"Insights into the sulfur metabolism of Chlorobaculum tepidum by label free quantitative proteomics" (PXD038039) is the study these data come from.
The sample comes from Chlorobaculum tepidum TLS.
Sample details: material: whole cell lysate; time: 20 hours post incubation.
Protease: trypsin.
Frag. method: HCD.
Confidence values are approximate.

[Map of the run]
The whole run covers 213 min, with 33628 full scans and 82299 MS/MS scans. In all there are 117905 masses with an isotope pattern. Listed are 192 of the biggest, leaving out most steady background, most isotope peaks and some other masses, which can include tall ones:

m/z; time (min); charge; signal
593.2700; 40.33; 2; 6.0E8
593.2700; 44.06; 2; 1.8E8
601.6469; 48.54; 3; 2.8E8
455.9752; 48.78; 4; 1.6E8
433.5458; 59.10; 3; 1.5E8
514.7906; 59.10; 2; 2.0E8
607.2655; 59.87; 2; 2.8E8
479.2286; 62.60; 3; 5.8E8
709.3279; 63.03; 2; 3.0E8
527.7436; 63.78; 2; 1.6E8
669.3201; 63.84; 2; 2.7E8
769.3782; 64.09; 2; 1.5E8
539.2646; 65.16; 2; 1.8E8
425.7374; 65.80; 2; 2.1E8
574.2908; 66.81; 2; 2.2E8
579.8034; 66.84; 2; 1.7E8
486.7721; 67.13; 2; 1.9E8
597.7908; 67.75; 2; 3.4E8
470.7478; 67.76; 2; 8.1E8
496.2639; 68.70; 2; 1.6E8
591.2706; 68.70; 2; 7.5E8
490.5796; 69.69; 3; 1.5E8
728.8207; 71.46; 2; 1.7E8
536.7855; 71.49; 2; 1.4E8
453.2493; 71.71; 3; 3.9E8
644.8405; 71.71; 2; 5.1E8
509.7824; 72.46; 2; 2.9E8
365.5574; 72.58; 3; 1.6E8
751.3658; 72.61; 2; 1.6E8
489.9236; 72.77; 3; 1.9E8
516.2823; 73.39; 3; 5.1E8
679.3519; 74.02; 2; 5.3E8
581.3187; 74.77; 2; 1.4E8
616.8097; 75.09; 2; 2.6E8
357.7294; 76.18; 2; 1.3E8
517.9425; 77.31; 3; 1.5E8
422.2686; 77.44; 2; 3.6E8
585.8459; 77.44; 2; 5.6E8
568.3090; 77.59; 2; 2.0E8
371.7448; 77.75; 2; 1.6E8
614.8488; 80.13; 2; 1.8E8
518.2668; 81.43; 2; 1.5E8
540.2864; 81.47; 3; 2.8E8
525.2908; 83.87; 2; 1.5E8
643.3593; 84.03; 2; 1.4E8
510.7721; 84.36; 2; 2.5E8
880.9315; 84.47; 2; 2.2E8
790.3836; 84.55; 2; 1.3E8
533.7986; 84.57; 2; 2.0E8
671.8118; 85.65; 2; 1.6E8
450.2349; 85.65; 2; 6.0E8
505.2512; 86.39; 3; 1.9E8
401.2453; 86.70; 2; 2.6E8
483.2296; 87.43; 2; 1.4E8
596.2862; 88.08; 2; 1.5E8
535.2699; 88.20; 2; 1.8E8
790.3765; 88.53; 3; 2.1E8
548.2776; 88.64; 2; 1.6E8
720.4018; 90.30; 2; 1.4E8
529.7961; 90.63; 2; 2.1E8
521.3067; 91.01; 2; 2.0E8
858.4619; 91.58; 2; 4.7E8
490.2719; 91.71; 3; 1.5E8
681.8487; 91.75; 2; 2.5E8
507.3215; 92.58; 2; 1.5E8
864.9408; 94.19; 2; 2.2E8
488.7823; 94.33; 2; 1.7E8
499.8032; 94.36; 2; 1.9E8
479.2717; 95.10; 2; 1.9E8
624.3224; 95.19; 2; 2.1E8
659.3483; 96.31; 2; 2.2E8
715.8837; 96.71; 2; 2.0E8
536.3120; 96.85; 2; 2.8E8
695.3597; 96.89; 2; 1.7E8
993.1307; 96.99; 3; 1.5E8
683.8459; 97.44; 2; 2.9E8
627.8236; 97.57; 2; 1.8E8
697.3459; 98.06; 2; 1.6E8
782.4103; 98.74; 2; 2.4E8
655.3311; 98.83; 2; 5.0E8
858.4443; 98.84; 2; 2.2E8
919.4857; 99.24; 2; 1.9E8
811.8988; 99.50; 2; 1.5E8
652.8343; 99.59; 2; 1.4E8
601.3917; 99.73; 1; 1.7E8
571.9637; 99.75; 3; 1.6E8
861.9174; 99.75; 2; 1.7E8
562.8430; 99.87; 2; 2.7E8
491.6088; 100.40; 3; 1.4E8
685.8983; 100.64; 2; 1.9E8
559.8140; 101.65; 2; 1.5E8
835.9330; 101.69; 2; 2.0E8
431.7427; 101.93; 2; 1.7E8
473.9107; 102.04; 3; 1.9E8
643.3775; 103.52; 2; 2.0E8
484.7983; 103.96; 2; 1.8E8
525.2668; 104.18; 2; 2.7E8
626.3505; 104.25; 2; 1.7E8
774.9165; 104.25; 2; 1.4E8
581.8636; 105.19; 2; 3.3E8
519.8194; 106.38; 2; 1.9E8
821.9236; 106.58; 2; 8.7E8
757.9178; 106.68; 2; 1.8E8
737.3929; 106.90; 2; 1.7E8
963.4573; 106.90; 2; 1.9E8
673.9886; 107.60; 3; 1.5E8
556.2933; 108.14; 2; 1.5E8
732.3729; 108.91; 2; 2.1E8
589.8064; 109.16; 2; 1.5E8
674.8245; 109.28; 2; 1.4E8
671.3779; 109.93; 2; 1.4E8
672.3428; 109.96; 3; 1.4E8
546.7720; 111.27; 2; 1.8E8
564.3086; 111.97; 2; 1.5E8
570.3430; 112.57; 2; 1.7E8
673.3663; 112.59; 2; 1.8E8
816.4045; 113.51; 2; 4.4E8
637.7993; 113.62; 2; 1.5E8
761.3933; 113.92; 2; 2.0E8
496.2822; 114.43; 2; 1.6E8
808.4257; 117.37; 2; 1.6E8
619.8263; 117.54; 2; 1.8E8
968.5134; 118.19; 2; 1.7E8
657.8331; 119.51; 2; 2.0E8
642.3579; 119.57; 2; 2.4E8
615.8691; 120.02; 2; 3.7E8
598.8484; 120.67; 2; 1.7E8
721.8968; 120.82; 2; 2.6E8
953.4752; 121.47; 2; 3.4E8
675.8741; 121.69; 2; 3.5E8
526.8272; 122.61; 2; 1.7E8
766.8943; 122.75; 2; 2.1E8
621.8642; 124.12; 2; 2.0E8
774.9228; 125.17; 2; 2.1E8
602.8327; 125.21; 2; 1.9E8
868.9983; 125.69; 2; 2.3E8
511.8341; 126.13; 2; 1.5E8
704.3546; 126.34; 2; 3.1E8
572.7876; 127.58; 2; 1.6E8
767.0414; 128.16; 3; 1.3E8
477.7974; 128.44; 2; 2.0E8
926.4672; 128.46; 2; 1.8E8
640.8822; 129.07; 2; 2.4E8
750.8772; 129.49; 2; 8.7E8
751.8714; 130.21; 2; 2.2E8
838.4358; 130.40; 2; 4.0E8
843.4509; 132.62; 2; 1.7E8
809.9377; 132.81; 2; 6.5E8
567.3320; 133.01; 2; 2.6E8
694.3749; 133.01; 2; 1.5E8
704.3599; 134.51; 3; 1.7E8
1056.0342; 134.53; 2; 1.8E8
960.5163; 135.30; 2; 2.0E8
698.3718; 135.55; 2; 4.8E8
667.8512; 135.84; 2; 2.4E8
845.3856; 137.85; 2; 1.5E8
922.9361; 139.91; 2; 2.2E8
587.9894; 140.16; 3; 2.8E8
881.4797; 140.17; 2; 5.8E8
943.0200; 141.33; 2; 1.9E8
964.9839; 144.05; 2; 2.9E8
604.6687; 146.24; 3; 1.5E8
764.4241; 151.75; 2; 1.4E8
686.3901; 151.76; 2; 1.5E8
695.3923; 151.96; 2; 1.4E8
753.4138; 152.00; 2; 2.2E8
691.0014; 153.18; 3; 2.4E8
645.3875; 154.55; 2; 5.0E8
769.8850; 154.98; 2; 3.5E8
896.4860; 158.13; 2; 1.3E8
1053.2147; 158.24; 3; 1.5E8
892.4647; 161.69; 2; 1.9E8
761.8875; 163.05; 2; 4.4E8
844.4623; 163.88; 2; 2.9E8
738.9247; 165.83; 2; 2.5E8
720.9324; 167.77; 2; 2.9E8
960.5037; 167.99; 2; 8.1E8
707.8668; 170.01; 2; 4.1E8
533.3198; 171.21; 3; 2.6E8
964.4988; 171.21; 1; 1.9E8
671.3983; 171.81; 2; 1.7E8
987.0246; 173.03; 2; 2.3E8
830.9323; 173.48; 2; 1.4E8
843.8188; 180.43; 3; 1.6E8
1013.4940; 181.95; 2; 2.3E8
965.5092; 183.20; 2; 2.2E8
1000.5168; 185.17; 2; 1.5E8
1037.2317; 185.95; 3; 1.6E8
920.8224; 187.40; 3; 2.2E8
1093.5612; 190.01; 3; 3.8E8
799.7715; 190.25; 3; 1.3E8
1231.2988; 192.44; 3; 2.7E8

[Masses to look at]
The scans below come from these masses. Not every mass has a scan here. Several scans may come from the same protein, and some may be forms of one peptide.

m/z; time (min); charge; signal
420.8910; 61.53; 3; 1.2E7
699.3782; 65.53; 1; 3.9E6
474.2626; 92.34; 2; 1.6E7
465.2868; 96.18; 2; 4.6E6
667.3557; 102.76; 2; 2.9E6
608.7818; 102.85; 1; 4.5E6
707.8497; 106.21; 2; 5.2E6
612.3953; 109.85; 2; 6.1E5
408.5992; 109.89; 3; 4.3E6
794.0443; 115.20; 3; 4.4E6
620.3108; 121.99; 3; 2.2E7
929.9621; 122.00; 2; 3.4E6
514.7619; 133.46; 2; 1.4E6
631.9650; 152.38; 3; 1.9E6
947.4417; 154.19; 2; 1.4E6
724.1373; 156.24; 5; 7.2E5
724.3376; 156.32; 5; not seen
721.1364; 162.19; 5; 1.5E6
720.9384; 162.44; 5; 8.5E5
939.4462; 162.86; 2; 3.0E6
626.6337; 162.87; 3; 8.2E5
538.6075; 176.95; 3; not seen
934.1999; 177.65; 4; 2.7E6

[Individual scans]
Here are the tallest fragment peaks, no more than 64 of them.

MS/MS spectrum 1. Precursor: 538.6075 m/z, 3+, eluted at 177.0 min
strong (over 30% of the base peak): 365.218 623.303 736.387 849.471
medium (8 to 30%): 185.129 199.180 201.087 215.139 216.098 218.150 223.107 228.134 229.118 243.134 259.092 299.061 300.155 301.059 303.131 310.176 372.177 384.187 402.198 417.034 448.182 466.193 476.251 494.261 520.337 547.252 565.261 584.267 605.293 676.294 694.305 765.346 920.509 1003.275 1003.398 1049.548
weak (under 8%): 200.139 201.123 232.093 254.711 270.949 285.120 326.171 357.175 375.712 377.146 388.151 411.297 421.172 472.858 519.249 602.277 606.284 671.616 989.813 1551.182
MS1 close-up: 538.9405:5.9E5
First choice: YSSGAVEALIEEFAK
Match confidence: 0.99
Source protein: Recombination protein RecR (recR, Q8KE84)
Peak annotations:
  218.150 y2
  365.218 y3
  494.261 y4
  623.303 y5
  736.387 y6
  849.471 y7
  920.509 y8
  1049.548 y9
  466.193 b5
  565.261 b6
  694.305 b7
  765.346 b8
  200.139 y2-H2O
  201.123 y2-NH3
  476.251 y4-H2O
  605.293 y5-H2O
  377.146 b4-H2O
  448.182 b5-H2O
  547.252 b6-H2O
  676.294 b7-H2O
  223.107 a2
  185.129 AL internal
  201.087 EA internal
  215.139 IE-CO internal
  216.098 SGA internal
  228.134 GAV internal
  229.118 VE internal
  232.093 SSG internal
  243.134 IE internal
  259.092 EE internal
  300.155 AVE internal
  303.131 SSGA internal
  357.175 GAVE internal
  372.177 IEE internal
  519.249 IEEF internal

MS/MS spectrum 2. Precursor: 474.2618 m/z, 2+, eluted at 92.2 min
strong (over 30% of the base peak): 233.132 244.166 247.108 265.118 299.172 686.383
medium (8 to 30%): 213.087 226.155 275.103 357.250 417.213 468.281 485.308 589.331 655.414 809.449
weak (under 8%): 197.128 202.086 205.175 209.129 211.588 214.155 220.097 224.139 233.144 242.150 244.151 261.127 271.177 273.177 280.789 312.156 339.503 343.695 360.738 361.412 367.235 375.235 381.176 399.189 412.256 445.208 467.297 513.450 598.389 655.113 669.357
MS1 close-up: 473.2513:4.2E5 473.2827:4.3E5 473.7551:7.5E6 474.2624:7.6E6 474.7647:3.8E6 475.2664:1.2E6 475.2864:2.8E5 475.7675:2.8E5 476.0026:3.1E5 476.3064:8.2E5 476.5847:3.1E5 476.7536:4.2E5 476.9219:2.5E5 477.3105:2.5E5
First choice: EYGIQIPK
Match confidence: 0.99
Source protein: 2-isopropylmalate synthase (leuA-2, Q8KAP9)
Peak annotations:
  244.166 y2
  357.250 y3
  485.308 y4
  598.389 y5
  655.414 y6
  226.155 y2-H2O
  467.297 y4-H2O
  468.281 y4-NH3
  275.103 b2-H2O
  445.208 b4-H2O
  265.118 a2
  299.172 GIQ internal
  412.256 GIQI internal

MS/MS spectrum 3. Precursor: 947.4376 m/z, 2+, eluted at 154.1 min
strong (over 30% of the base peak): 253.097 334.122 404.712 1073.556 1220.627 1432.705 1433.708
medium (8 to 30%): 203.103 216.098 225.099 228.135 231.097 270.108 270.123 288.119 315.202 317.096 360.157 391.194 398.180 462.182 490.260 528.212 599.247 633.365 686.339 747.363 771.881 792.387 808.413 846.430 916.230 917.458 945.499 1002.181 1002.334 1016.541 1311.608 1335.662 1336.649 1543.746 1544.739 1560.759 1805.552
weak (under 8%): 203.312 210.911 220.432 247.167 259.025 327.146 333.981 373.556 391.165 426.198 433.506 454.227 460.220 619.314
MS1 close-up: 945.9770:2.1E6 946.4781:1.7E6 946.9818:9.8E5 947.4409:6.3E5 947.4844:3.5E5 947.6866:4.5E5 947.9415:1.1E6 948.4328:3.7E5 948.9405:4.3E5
First choice: WM(ox)QPDFGAVVQEVTDR
Match confidence: 0.90
Source protein: 2-isopropylmalate synthase (leuA-2, Q8KAP9)
Peak annotations:
  391.194 y3
  490.260 y4
  747.363 y6
  846.430 y7
  945.499 y8
  1016.541 y9
  1073.556 y10
  1220.627 y11
  1335.662 y12
  1432.705 y13
  1560.759 y14
  334.122 b2
  462.182 b3
  1543.746 y14-NH3
  771.881 y14-H2O(2+)
  270.123 b2-CH4SO
  398.180 b3-CH4SO
  228.135 GAV internal
  360.157 PDF internal
  1433.708 y13 isotope
  1544.739 y14-NH3 isotope

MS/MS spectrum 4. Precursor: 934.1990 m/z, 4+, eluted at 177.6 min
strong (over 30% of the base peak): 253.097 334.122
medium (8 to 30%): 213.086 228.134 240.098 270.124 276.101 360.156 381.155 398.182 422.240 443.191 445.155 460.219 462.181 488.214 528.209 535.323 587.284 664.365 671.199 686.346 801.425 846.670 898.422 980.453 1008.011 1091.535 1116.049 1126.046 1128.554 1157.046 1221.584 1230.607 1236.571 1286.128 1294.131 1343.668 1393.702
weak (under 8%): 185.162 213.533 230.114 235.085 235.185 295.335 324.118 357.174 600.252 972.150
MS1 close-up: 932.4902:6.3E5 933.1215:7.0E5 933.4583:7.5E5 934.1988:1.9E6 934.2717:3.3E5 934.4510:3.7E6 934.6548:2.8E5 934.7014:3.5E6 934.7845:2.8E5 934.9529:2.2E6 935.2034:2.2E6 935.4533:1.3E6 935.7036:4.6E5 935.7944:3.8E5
First choice: WM(ox)QPDFGAVVQEVTDRTGEELSAEQIHELFQK
Match confidence: 0.90
Source protein: 2-isopropylmalate synthase (leuA-2, Q8KAP9)
Peak annotations:
  422.240 y3
  535.323 y4
  664.365 y5
  801.425 y6
  1008.011 y17(2+)
  1116.049 y19(2+)
  1294.131 y22(2+)
  1343.668 y23(2+)
  1091.535 y29(3+)
  334.122 b2
  462.181 b3
  1221.584 y21-NH3(2+)
  270.124 b2-CH4SO
  398.182 b3-CH4SO
  445.155 b3-NH3
  980.453 b17-NH3(2+)
  228.134 GAV internal
  357.174 VQE internal
  360.156 PDF internal
  488.214 QPDF internal
  587.284 PDFGAV internal

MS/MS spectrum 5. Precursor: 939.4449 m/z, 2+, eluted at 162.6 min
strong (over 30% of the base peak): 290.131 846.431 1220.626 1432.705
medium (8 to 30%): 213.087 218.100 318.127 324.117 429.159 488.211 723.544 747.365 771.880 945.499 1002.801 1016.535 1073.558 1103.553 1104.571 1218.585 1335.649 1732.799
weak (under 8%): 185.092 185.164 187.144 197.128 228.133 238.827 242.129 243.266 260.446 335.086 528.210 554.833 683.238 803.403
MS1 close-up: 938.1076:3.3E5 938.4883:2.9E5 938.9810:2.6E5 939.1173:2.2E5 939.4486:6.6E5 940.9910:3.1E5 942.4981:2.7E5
Relative to scan 3, the neutral mass is about 15.99 Da lighter. Recurring here: scan 3's y6, y7, y8, y9, y10, y11, y12 and y13. Moved by the same mass: scan 3's b2 to 318.127.
First choice: WMQPDFGAVVQEVTDR
Match confidence: 0.99
Source protein: 2-isopropylmalate synthase (leuA-2, Q8KAP9)
Peak annotations:
  747.365 y6
  846.431 y7
  945.499 y8
  1016.535 y9
  1073.558 y10
  1220.626 y11
  1335.649 y12
  1432.705 y13
  318.127 b2
  771.880 y14-H2O(2+)
  429.159 b3-NH3
  290.131 a2
  185.092 PD-CO internal
  213.087 PD internal
  228.133 VQ internal
  488.211 QPDF internal

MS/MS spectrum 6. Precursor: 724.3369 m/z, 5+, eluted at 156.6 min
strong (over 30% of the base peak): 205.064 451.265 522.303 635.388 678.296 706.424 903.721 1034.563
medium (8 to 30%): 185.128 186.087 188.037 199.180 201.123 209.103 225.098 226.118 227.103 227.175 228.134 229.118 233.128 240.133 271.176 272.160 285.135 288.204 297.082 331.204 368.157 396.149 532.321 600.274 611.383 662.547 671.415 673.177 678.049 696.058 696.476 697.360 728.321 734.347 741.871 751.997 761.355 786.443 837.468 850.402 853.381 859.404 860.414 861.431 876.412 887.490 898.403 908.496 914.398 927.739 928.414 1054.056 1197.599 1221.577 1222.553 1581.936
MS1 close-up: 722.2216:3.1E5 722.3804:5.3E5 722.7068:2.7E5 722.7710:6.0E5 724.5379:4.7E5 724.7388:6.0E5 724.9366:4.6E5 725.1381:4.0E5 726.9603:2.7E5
First choice: GM(ox)VSHTGIDFHVDEYAEHAIGHSSDAMAIAYIR with an M+1 precursor
Match confidence: 0.90
Source protein: 2-isopropylmalate synthase (leuA-2, Q8KAP9)
Peak annotations:
  288.204 y2
  451.265 y3
  522.303 y4
  635.388 y5
  706.424 y6
  837.468 y7
  908.496 y8
  1197.599 y11
  205.064 b2
  914.398 b9
  903.721 b25(3+)
  271.176 y2-NH3
  240.133 b3-CH4SO
  850.402 b9-CH4SO
  272.160 TGI internal

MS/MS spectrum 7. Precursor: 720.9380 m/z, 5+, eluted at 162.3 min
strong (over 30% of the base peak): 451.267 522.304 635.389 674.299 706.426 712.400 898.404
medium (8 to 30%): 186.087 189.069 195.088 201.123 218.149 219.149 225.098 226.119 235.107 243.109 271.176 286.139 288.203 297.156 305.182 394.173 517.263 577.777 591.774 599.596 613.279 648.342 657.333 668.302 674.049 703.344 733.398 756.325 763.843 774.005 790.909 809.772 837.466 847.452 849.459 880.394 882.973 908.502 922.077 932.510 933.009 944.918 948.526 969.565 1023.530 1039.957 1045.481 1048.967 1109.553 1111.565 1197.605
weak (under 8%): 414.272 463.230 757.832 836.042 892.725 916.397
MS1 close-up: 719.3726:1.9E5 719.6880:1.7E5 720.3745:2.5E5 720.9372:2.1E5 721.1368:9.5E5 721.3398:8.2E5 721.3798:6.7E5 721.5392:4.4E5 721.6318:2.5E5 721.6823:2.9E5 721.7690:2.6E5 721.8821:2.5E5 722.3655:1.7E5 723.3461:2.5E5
First choice: GMVSHTGIDFHVDEYAEHAIGHSSDAMAIAYIR
Match confidence: 0.99
Source protein: 2-isopropylmalate synthase (leuA-2, Q8KAP9)
Peak annotations:
  288.203 y2
  451.267 y3
  522.304 y4
  635.389 y5
  706.426 y6
  837.466 y7
  908.502 y8
  1023.530 y9
  1197.605 y11
  189.069 b2
  613.279 b6
  898.404 b9
  1045.481 b10
  591.774 b11(2+)
  880.394 b16(2+)
  944.918 b17(2+)
  1048.967 b19(2+)
  922.077 b26(3+)
  271.176 y2-NH3
  1039.957 b19-H2O(2+)
  195.088 GH internal
  225.098 SH internal
  235.107 YA internal
  286.139 GID internal
Another precursor seems to contribute: ANGVNPVEHVVALDGLSM(ox)IVHPSNPVAK (4+), giving b2 186.087, y2 218.149, b3 243.109, y4 414.272, y7 712.400, y8 849.459, y9 948.526

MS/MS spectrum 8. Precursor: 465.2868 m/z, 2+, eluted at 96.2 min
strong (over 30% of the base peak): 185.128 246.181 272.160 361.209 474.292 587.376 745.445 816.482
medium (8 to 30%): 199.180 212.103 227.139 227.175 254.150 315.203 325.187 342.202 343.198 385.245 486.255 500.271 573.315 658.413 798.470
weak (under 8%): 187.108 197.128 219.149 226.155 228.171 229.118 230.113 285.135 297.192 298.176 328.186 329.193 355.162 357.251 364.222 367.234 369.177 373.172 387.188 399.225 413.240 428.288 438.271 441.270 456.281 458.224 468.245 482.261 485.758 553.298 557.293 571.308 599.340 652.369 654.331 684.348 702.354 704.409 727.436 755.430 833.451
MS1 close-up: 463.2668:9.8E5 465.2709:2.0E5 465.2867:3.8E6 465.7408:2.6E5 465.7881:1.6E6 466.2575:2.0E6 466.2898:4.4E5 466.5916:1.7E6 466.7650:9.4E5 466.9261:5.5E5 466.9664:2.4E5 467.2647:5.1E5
First choice: LASALIDVK
Match confidence: 0.99
Source protein: Recombination protein RecR (recR, Q8KE84)
Peak annotations:
  246.181 y2
  361.209 y3
  474.292 y4
  587.376 y5
  658.413 y6
  745.445 y7
  816.482 y8
  185.128 b2
  272.160 b3
  343.198 b4
  456.281 b5
  228.171 y2-H2O
  727.436 y7-H2O
  364.222 y7-H2O(2+)
  798.470 y8-H2O
  254.150 b3-H2O
  325.187 b4-H2O
  438.271 b5-H2O
  315.203 a4
  428.288 a5
  199.180 LI-CO internal
  212.103 ASA-H2O internal
  227.175 LI internal
  229.118 ID internal
  230.113 ASA internal
  328.186 IDV internal
  342.202 LID internal
  385.245 SALI internal
  413.240 ALID internal
  441.270 LIDV internal

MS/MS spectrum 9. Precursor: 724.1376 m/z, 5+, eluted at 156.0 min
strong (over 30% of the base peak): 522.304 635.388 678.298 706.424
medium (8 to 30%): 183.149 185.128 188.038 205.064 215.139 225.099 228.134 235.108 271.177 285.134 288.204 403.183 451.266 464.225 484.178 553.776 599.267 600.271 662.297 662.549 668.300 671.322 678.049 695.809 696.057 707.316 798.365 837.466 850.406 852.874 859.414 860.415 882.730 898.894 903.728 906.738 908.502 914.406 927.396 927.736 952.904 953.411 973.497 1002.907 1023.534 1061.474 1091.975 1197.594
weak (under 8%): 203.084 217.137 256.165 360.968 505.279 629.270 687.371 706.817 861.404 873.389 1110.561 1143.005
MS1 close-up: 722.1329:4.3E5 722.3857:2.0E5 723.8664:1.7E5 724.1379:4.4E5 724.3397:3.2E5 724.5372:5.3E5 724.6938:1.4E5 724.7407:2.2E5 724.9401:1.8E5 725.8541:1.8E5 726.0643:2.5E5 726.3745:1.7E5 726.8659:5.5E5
Compared with scan 7, this peptide measures about 16.00 Da heavier. The peaks in common include scan 7's y3, y4, y5, y6, y7, y8, y9 and y11. Moved by the same mass, divided by the ion's charge: that scan's b2 to 205.064, b6 to 629.270, b9 to 914.406, b10 to 1061.474, b17(2+) to 952.904.
First choice: GM(ox)VSHTGIDFHVDEYAEHAIGHSSDAMAIAYIR
Match confidence: 0.99
Source protein: 2-isopropylmalate synthase (leuA-2, Q8KAP9)
Peak annotations:
  288.204 y2
  451.266 y3
  522.304 y4
  635.388 y5
  706.424 y6
  837.466 y7
  908.502 y8
  1023.534 y9
  1110.561 y10
  1197.594 y11
  205.064 b2
  629.270 b6
  914.406 b9
  1061.474 b10
  706.817 b13(2+)
  852.874 b15(2+)
  952.904 b17(2+)
  903.728 b25(3+)
  271.177 y2-NH3
  505.279 y4-NH3
  464.225 b5-CH4SO
  850.406 b9-CH4SO
  185.128 AI internal
  203.084 AM internal
  225.099 SH internal
  235.108 YA internal
  256.165 AIA internal
  285.134 FH internal
  707.316 b13(2+) isotope
  953.411 b17(2+) isotope

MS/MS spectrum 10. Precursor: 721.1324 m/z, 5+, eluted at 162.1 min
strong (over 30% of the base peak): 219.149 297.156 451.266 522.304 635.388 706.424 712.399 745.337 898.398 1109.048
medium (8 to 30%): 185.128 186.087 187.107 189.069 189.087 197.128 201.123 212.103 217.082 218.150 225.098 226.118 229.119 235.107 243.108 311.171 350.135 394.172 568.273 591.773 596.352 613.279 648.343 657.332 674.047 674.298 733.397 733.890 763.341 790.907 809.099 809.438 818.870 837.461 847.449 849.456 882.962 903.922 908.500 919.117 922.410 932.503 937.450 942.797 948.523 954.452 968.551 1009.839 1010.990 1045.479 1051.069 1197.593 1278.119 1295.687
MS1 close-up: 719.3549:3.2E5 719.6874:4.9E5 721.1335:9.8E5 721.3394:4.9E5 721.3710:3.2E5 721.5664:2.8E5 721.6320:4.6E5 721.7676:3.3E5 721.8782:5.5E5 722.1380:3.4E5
First choice: GMVSHTGIDFHVDEYAEHAIGHSSDAMAIAYIR with an M+1 precursor
Match confidence: 0.90
Source protein: 2-isopropylmalate synthase (leuA-2, Q8KAP9)
Peak annotations:
  451.266 y3
  522.304 y4
  635.388 y5
  706.424 y6
  837.461 y7
  908.500 y8
  1197.593 y11
  189.069 b2
  613.279 b6
  1045.479 b10
  591.773 b11(2+)
  763.341 b14(2+)

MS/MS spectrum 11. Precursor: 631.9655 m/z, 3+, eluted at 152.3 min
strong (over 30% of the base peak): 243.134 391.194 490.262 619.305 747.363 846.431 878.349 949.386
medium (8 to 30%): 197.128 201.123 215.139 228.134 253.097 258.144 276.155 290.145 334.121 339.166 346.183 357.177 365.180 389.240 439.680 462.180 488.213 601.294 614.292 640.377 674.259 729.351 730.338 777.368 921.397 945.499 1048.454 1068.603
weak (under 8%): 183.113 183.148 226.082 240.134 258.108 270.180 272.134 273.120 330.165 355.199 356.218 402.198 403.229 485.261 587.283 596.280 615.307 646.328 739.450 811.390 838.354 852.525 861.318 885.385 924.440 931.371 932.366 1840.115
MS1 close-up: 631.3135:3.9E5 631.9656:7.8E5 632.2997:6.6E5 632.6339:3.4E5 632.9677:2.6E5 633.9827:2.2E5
The same neutral mass as scan 3, in a different charge state, but 2 min earlier. The peaks in common include scan 3's b2, b3, y3, y4, y6, y7 and y8.
First choice: WM(ox)QPDFGAVVQEVTDR
Match confidence: 0.99
Source protein: 2-isopropylmalate synthase (leuA-2, Q8KAP9)
Peak annotations:
  290.145 y2
  391.194 y3
  490.262 y4
  619.305 y5
  747.363 y6
  846.431 y7
  945.499 y8
  334.121 b2
  462.180 b3
  674.259 b5
  878.349 b7
  949.386 b8
  1048.454 b9
  272.134 y2-H2O
  273.120 y2-NH3
  601.294 y5-H2O
  729.351 y6-H2O
  730.338 y6-NH3
  365.180 y6-H2O(2+)
  861.318 b7-NH3
  885.385 b8-CH4SO
  931.371 b8-H2O
  932.366 b8-NH3
  921.397 a8
  183.113 VT-H2O internal
  201.123 VT internal
  228.134 VQ internal
  258.108 QE internal
  270.180 AVV internal
  330.165 EVT internal
  339.166 VQE-H2O internal
  357.177 VQE internal
  488.213 QPDF internal
  587.283 PDFGAV internal

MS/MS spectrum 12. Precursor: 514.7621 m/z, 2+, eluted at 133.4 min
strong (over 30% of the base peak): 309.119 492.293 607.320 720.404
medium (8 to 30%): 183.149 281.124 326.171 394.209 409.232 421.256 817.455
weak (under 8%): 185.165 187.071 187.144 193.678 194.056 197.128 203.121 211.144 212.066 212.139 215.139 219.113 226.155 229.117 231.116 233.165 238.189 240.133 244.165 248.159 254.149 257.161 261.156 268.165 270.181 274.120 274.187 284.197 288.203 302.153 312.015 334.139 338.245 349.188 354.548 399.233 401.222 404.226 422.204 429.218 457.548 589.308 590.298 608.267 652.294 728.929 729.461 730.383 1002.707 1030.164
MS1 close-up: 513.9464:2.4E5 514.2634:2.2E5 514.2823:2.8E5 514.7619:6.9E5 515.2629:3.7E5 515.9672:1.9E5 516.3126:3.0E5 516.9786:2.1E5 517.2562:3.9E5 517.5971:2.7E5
First choice: GN(-nh3)GPLDAFVR
Match confidence: 0.70
Source protein: 2-isopropylmalate synthase (leuA-2, Q8KAP9), if the peptide is right
Peak annotations:
  274.187 y2
  421.256 y3
  492.293 y4
  607.320 y5
  720.404 y6
  817.455 y7
  409.232 y7(2+)
  212.066 b3
  309.119 b4
  422.204 b5
  608.267 b7
  257.161 y2-NH3
  404.226 y3-NH3
  589.308 y5-H2O
  590.298 y5-NH3
  194.056 b3-H2O
  281.124 a4
  394.209 a5
  183.149 PL-CO internal
  187.071 DA internal
  211.144 PL internal
  219.113 AF internal
  229.117 LD internal
  268.165 GPL internal
  326.171 PLD internal
  334.139 DAF internal

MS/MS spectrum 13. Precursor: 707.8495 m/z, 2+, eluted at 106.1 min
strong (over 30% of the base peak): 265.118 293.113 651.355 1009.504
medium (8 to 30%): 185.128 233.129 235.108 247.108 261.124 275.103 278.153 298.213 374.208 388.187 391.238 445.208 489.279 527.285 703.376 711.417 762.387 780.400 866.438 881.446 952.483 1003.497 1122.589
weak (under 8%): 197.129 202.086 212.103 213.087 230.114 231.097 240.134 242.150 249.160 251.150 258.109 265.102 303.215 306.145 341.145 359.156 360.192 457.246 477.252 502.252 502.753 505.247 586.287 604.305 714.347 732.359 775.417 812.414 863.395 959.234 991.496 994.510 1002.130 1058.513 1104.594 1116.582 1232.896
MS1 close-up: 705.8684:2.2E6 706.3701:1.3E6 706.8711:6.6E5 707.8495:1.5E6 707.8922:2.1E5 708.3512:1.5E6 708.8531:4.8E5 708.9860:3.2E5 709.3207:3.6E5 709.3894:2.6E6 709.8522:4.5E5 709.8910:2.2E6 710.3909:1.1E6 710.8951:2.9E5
First choice: EYIGATEPYLMK
Match confidence: 0.99
Source protein: 2-isopropylmalate synthase (leuA-2, Q8KAP9)
Peak annotations:
  278.153 y2
  391.238 y3
  651.355 y5
  780.400 y6
  881.446 y7
  952.483 y8
  1009.504 y9
  1122.589 y10
  293.113 b2
  261.124 y2-NH3
  374.208 y3-NH3
  762.387 y6-H2O
  991.496 y9-H2O
  275.103 b2-H2O
  388.187 b3-H2O
  445.208 b4-H2O
  265.118 a2
  212.103 GAT-H2O internal
  213.087 TE-H2O internal
  230.114 GAT internal
  231.097 TE internal
  242.150 IGA internal
  359.156 GATE internal
  505.247 PYLM internal

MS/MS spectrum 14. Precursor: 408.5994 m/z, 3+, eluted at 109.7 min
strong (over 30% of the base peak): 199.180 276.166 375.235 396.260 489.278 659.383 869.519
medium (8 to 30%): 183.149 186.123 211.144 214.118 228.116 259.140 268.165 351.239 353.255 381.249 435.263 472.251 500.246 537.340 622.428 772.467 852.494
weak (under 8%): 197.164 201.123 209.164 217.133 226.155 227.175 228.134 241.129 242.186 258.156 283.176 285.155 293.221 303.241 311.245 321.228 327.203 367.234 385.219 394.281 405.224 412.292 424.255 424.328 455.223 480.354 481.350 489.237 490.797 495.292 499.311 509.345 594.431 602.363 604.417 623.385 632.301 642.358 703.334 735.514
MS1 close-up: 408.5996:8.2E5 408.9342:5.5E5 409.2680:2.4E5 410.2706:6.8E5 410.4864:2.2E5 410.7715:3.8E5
First choice: LLKPLGINVTR
Match confidence: 0.99
Source protein: Recombination protein RecR (recR, Q8KE84)
Peak annotations:
  276.166 y2
  375.235 y3
  489.278 y4
  602.363 y5
  659.383 y6
  772.467 y7
  869.519 y8
  435.263 y8(2+)
  499.311 y9(2+)
  227.175 b2
  622.428 b6
  735.514 b7
  258.156 y2-H2O
  259.140 y2-NH3
  472.251 y4-NH3
  642.358 y6-NH3
  852.494 y8-NH3
  490.797 y9-NH3(2+)
  209.164 b2-H2O
  604.417 b6-H2O
  199.180 a2
  594.431 a6
  183.149 PL-CO internal
  186.123 NV-CO internal
  201.123 VT internal
  211.144 PL internal
  214.118 NV internal
  226.155 KP internal
  228.134 IN internal
  242.186 LK internal
  268.165 PLG internal
  285.155 GIN internal
  327.203 INV internal
  381.249 PLGI internal
  396.260 KPLG internal
  495.292 PLGIN internal

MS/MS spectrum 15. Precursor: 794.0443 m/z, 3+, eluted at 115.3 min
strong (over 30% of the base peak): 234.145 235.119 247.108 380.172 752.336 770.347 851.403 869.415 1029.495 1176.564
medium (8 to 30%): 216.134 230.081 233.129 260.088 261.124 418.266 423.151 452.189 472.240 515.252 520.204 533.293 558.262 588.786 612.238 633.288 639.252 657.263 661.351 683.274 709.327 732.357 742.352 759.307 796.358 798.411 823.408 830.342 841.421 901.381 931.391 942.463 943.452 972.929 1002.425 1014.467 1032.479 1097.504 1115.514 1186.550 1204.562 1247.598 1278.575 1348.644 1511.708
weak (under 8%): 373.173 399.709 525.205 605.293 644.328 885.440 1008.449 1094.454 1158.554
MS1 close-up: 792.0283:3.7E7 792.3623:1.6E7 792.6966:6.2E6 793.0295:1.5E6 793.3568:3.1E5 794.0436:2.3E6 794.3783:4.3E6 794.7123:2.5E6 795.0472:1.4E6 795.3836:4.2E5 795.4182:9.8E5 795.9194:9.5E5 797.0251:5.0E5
First choice: HPYSGDLVYTAFSGSHQDAISK
Match confidence: 0.99
Source protein: 2-isopropylmalate synthase (leuA-2, Q8KAP9)
Peak annotations:
  234.145 y2
  418.266 y4
  533.293 y5
  661.351 y6
  798.411 y7
  399.709 y7(2+)
  885.440 y8
  942.463 y9
  1029.495 y10
  515.252 y10(2+)
  1176.564 y11
  588.786 y11(2+)
  1247.598 y12
  1348.644 y13
  1511.708 y14
  235.119 b2
  657.263 b6
  770.347 b7
  869.415 b8
  1032.479 b9
  1204.562 b11
  216.134 y2-H2O
  644.328 y6-NH3
  1158.554 y11-H2O
  380.172 b3-H2O
  639.252 b6-H2O
  752.336 b7-H2O
  851.403 b8-H2O
  1014.467 b9-H2O
  1115.514 b10-H2O
  558.262 b10-H2O(2+)
  1186.550 b11-H2O
  972.929 b18-H2O(2+)
  1008.449 b19-H2O(2+)
  742.352 a7
  841.421 a8
  233.129 PY-CO internal
  260.088 SGD internal
  261.124 PY internal
  373.173 SGDL internal
  423.151 YSGD internal
  452.189 HQDA internal
  520.204 PYSGD internal
  633.288 PYSGDL internal

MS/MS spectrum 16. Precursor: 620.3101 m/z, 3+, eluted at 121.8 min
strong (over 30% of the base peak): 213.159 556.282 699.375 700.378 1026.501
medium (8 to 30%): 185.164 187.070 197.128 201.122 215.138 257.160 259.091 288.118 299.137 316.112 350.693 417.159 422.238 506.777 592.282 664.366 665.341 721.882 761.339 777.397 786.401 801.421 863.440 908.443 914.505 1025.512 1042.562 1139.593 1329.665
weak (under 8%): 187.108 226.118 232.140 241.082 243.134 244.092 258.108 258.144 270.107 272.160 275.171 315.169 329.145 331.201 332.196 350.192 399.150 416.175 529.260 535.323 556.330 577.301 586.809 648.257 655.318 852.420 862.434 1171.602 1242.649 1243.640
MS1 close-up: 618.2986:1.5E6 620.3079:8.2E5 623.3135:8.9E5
Against scan 4, the neutral mass is about 1874.86 Da lighter. Recurring here: that scan's y3, y4, y5 and y6.
First choice: TGEELSAEQIHELFQK
Match confidence: 0.99
Source protein: 2-isopropylmalate synthase (leuA-2, Q8KAP9)
Peak annotations:
  275.171 y2
  422.238 y3
  535.323 y4
  664.366 y5
  801.421 y6
  914.505 y7
  1042.562 y8
  1171.602 y9
  1242.649 y10
  1329.665 y11
  665.341 y11(2+)
  721.882 y12(2+)
  786.401 y13(2+)
  288.118 b3
  417.159 b4
  257.160 y2-H2O
  258.144 y2-NH3
  577.301 y9-H2O(2+)
  777.397 y13-H2O(2+)
  270.107 b3-H2O
  399.150 b4-H2O
  272.160 LSA internal
  316.112 GEE internal
  329.145 AEQ internal
  416.175 SAEQ internal

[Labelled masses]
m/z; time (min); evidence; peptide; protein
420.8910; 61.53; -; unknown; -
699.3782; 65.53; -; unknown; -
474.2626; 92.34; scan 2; EYGIQIPK; leuA-2
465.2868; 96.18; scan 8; LASALIDVK; recR
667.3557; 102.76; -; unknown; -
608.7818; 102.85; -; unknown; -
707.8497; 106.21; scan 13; EYIGATEPYLMK; leuA-2
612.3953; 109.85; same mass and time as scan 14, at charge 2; LLKPLGINVTR; recR
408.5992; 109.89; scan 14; LLKPLGINVTR; recR
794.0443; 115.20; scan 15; HPYSGDLVYTAFSGSHQDAISK; leuA-2
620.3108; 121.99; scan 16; TGEELSAEQIHELFQK; leuA-2
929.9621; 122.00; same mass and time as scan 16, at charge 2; TGEELSAEQIHELFQK; leuA-2
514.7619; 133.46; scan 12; GN(-nh3)GPLDAFVR (uncertain); leuA-2, if the peptide is right
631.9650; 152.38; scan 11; WM(ox)QPDFGAVVQEVTDR; leuA-2
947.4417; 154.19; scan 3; WM(ox)QPDFGAVVQEVTDR; leuA-2
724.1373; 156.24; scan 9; GM(ox)VSHTGIDFHVDEYAEHAIGHSSDAMAIAYIR; leuA-2
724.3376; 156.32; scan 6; GM(ox)VSHTGIDFHVDEYAEHAIGHSSDAMAIAYIR with an M+1 precursor; leuA-2
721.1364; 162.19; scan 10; GMVSHTGIDFHVDEYAEHAIGHSSDAMAIAYIR with an M+1 precursor; leuA-2
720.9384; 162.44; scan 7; GMVSHTGIDFHVDEYAEHAIGHSSDAMAIAYIR; leuA-2
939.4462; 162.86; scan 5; WMQPDFGAVVQEVTDR; leuA-2
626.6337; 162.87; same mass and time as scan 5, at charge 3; WMQPDFGAVVQEVTDR; leuA-2
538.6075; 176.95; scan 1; YSSGAVEALIEEFAK; recR
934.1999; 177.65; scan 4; WM(ox)QPDFGAVVQEVTDRTGEELSAEQIHELFQK; leuA-2

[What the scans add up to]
- Scans 1, 8 and 14: 3 peptides of Recombination protein RecR (recR, Q8KE84). These scans cover residues 3-17, 44-52 and 165-175 of its 204 residues.
- Scans 2, 3, 4, 5, 6, 7, 9, 10, 11, 13, 15 and 16: 7 peptides of 2-isopropylmalate synthase (leuA-2, Q8KAP9). These scans cover residues 323-344, 395-446 and 494-526 of its 562 residues. Scan 12 may belong here too.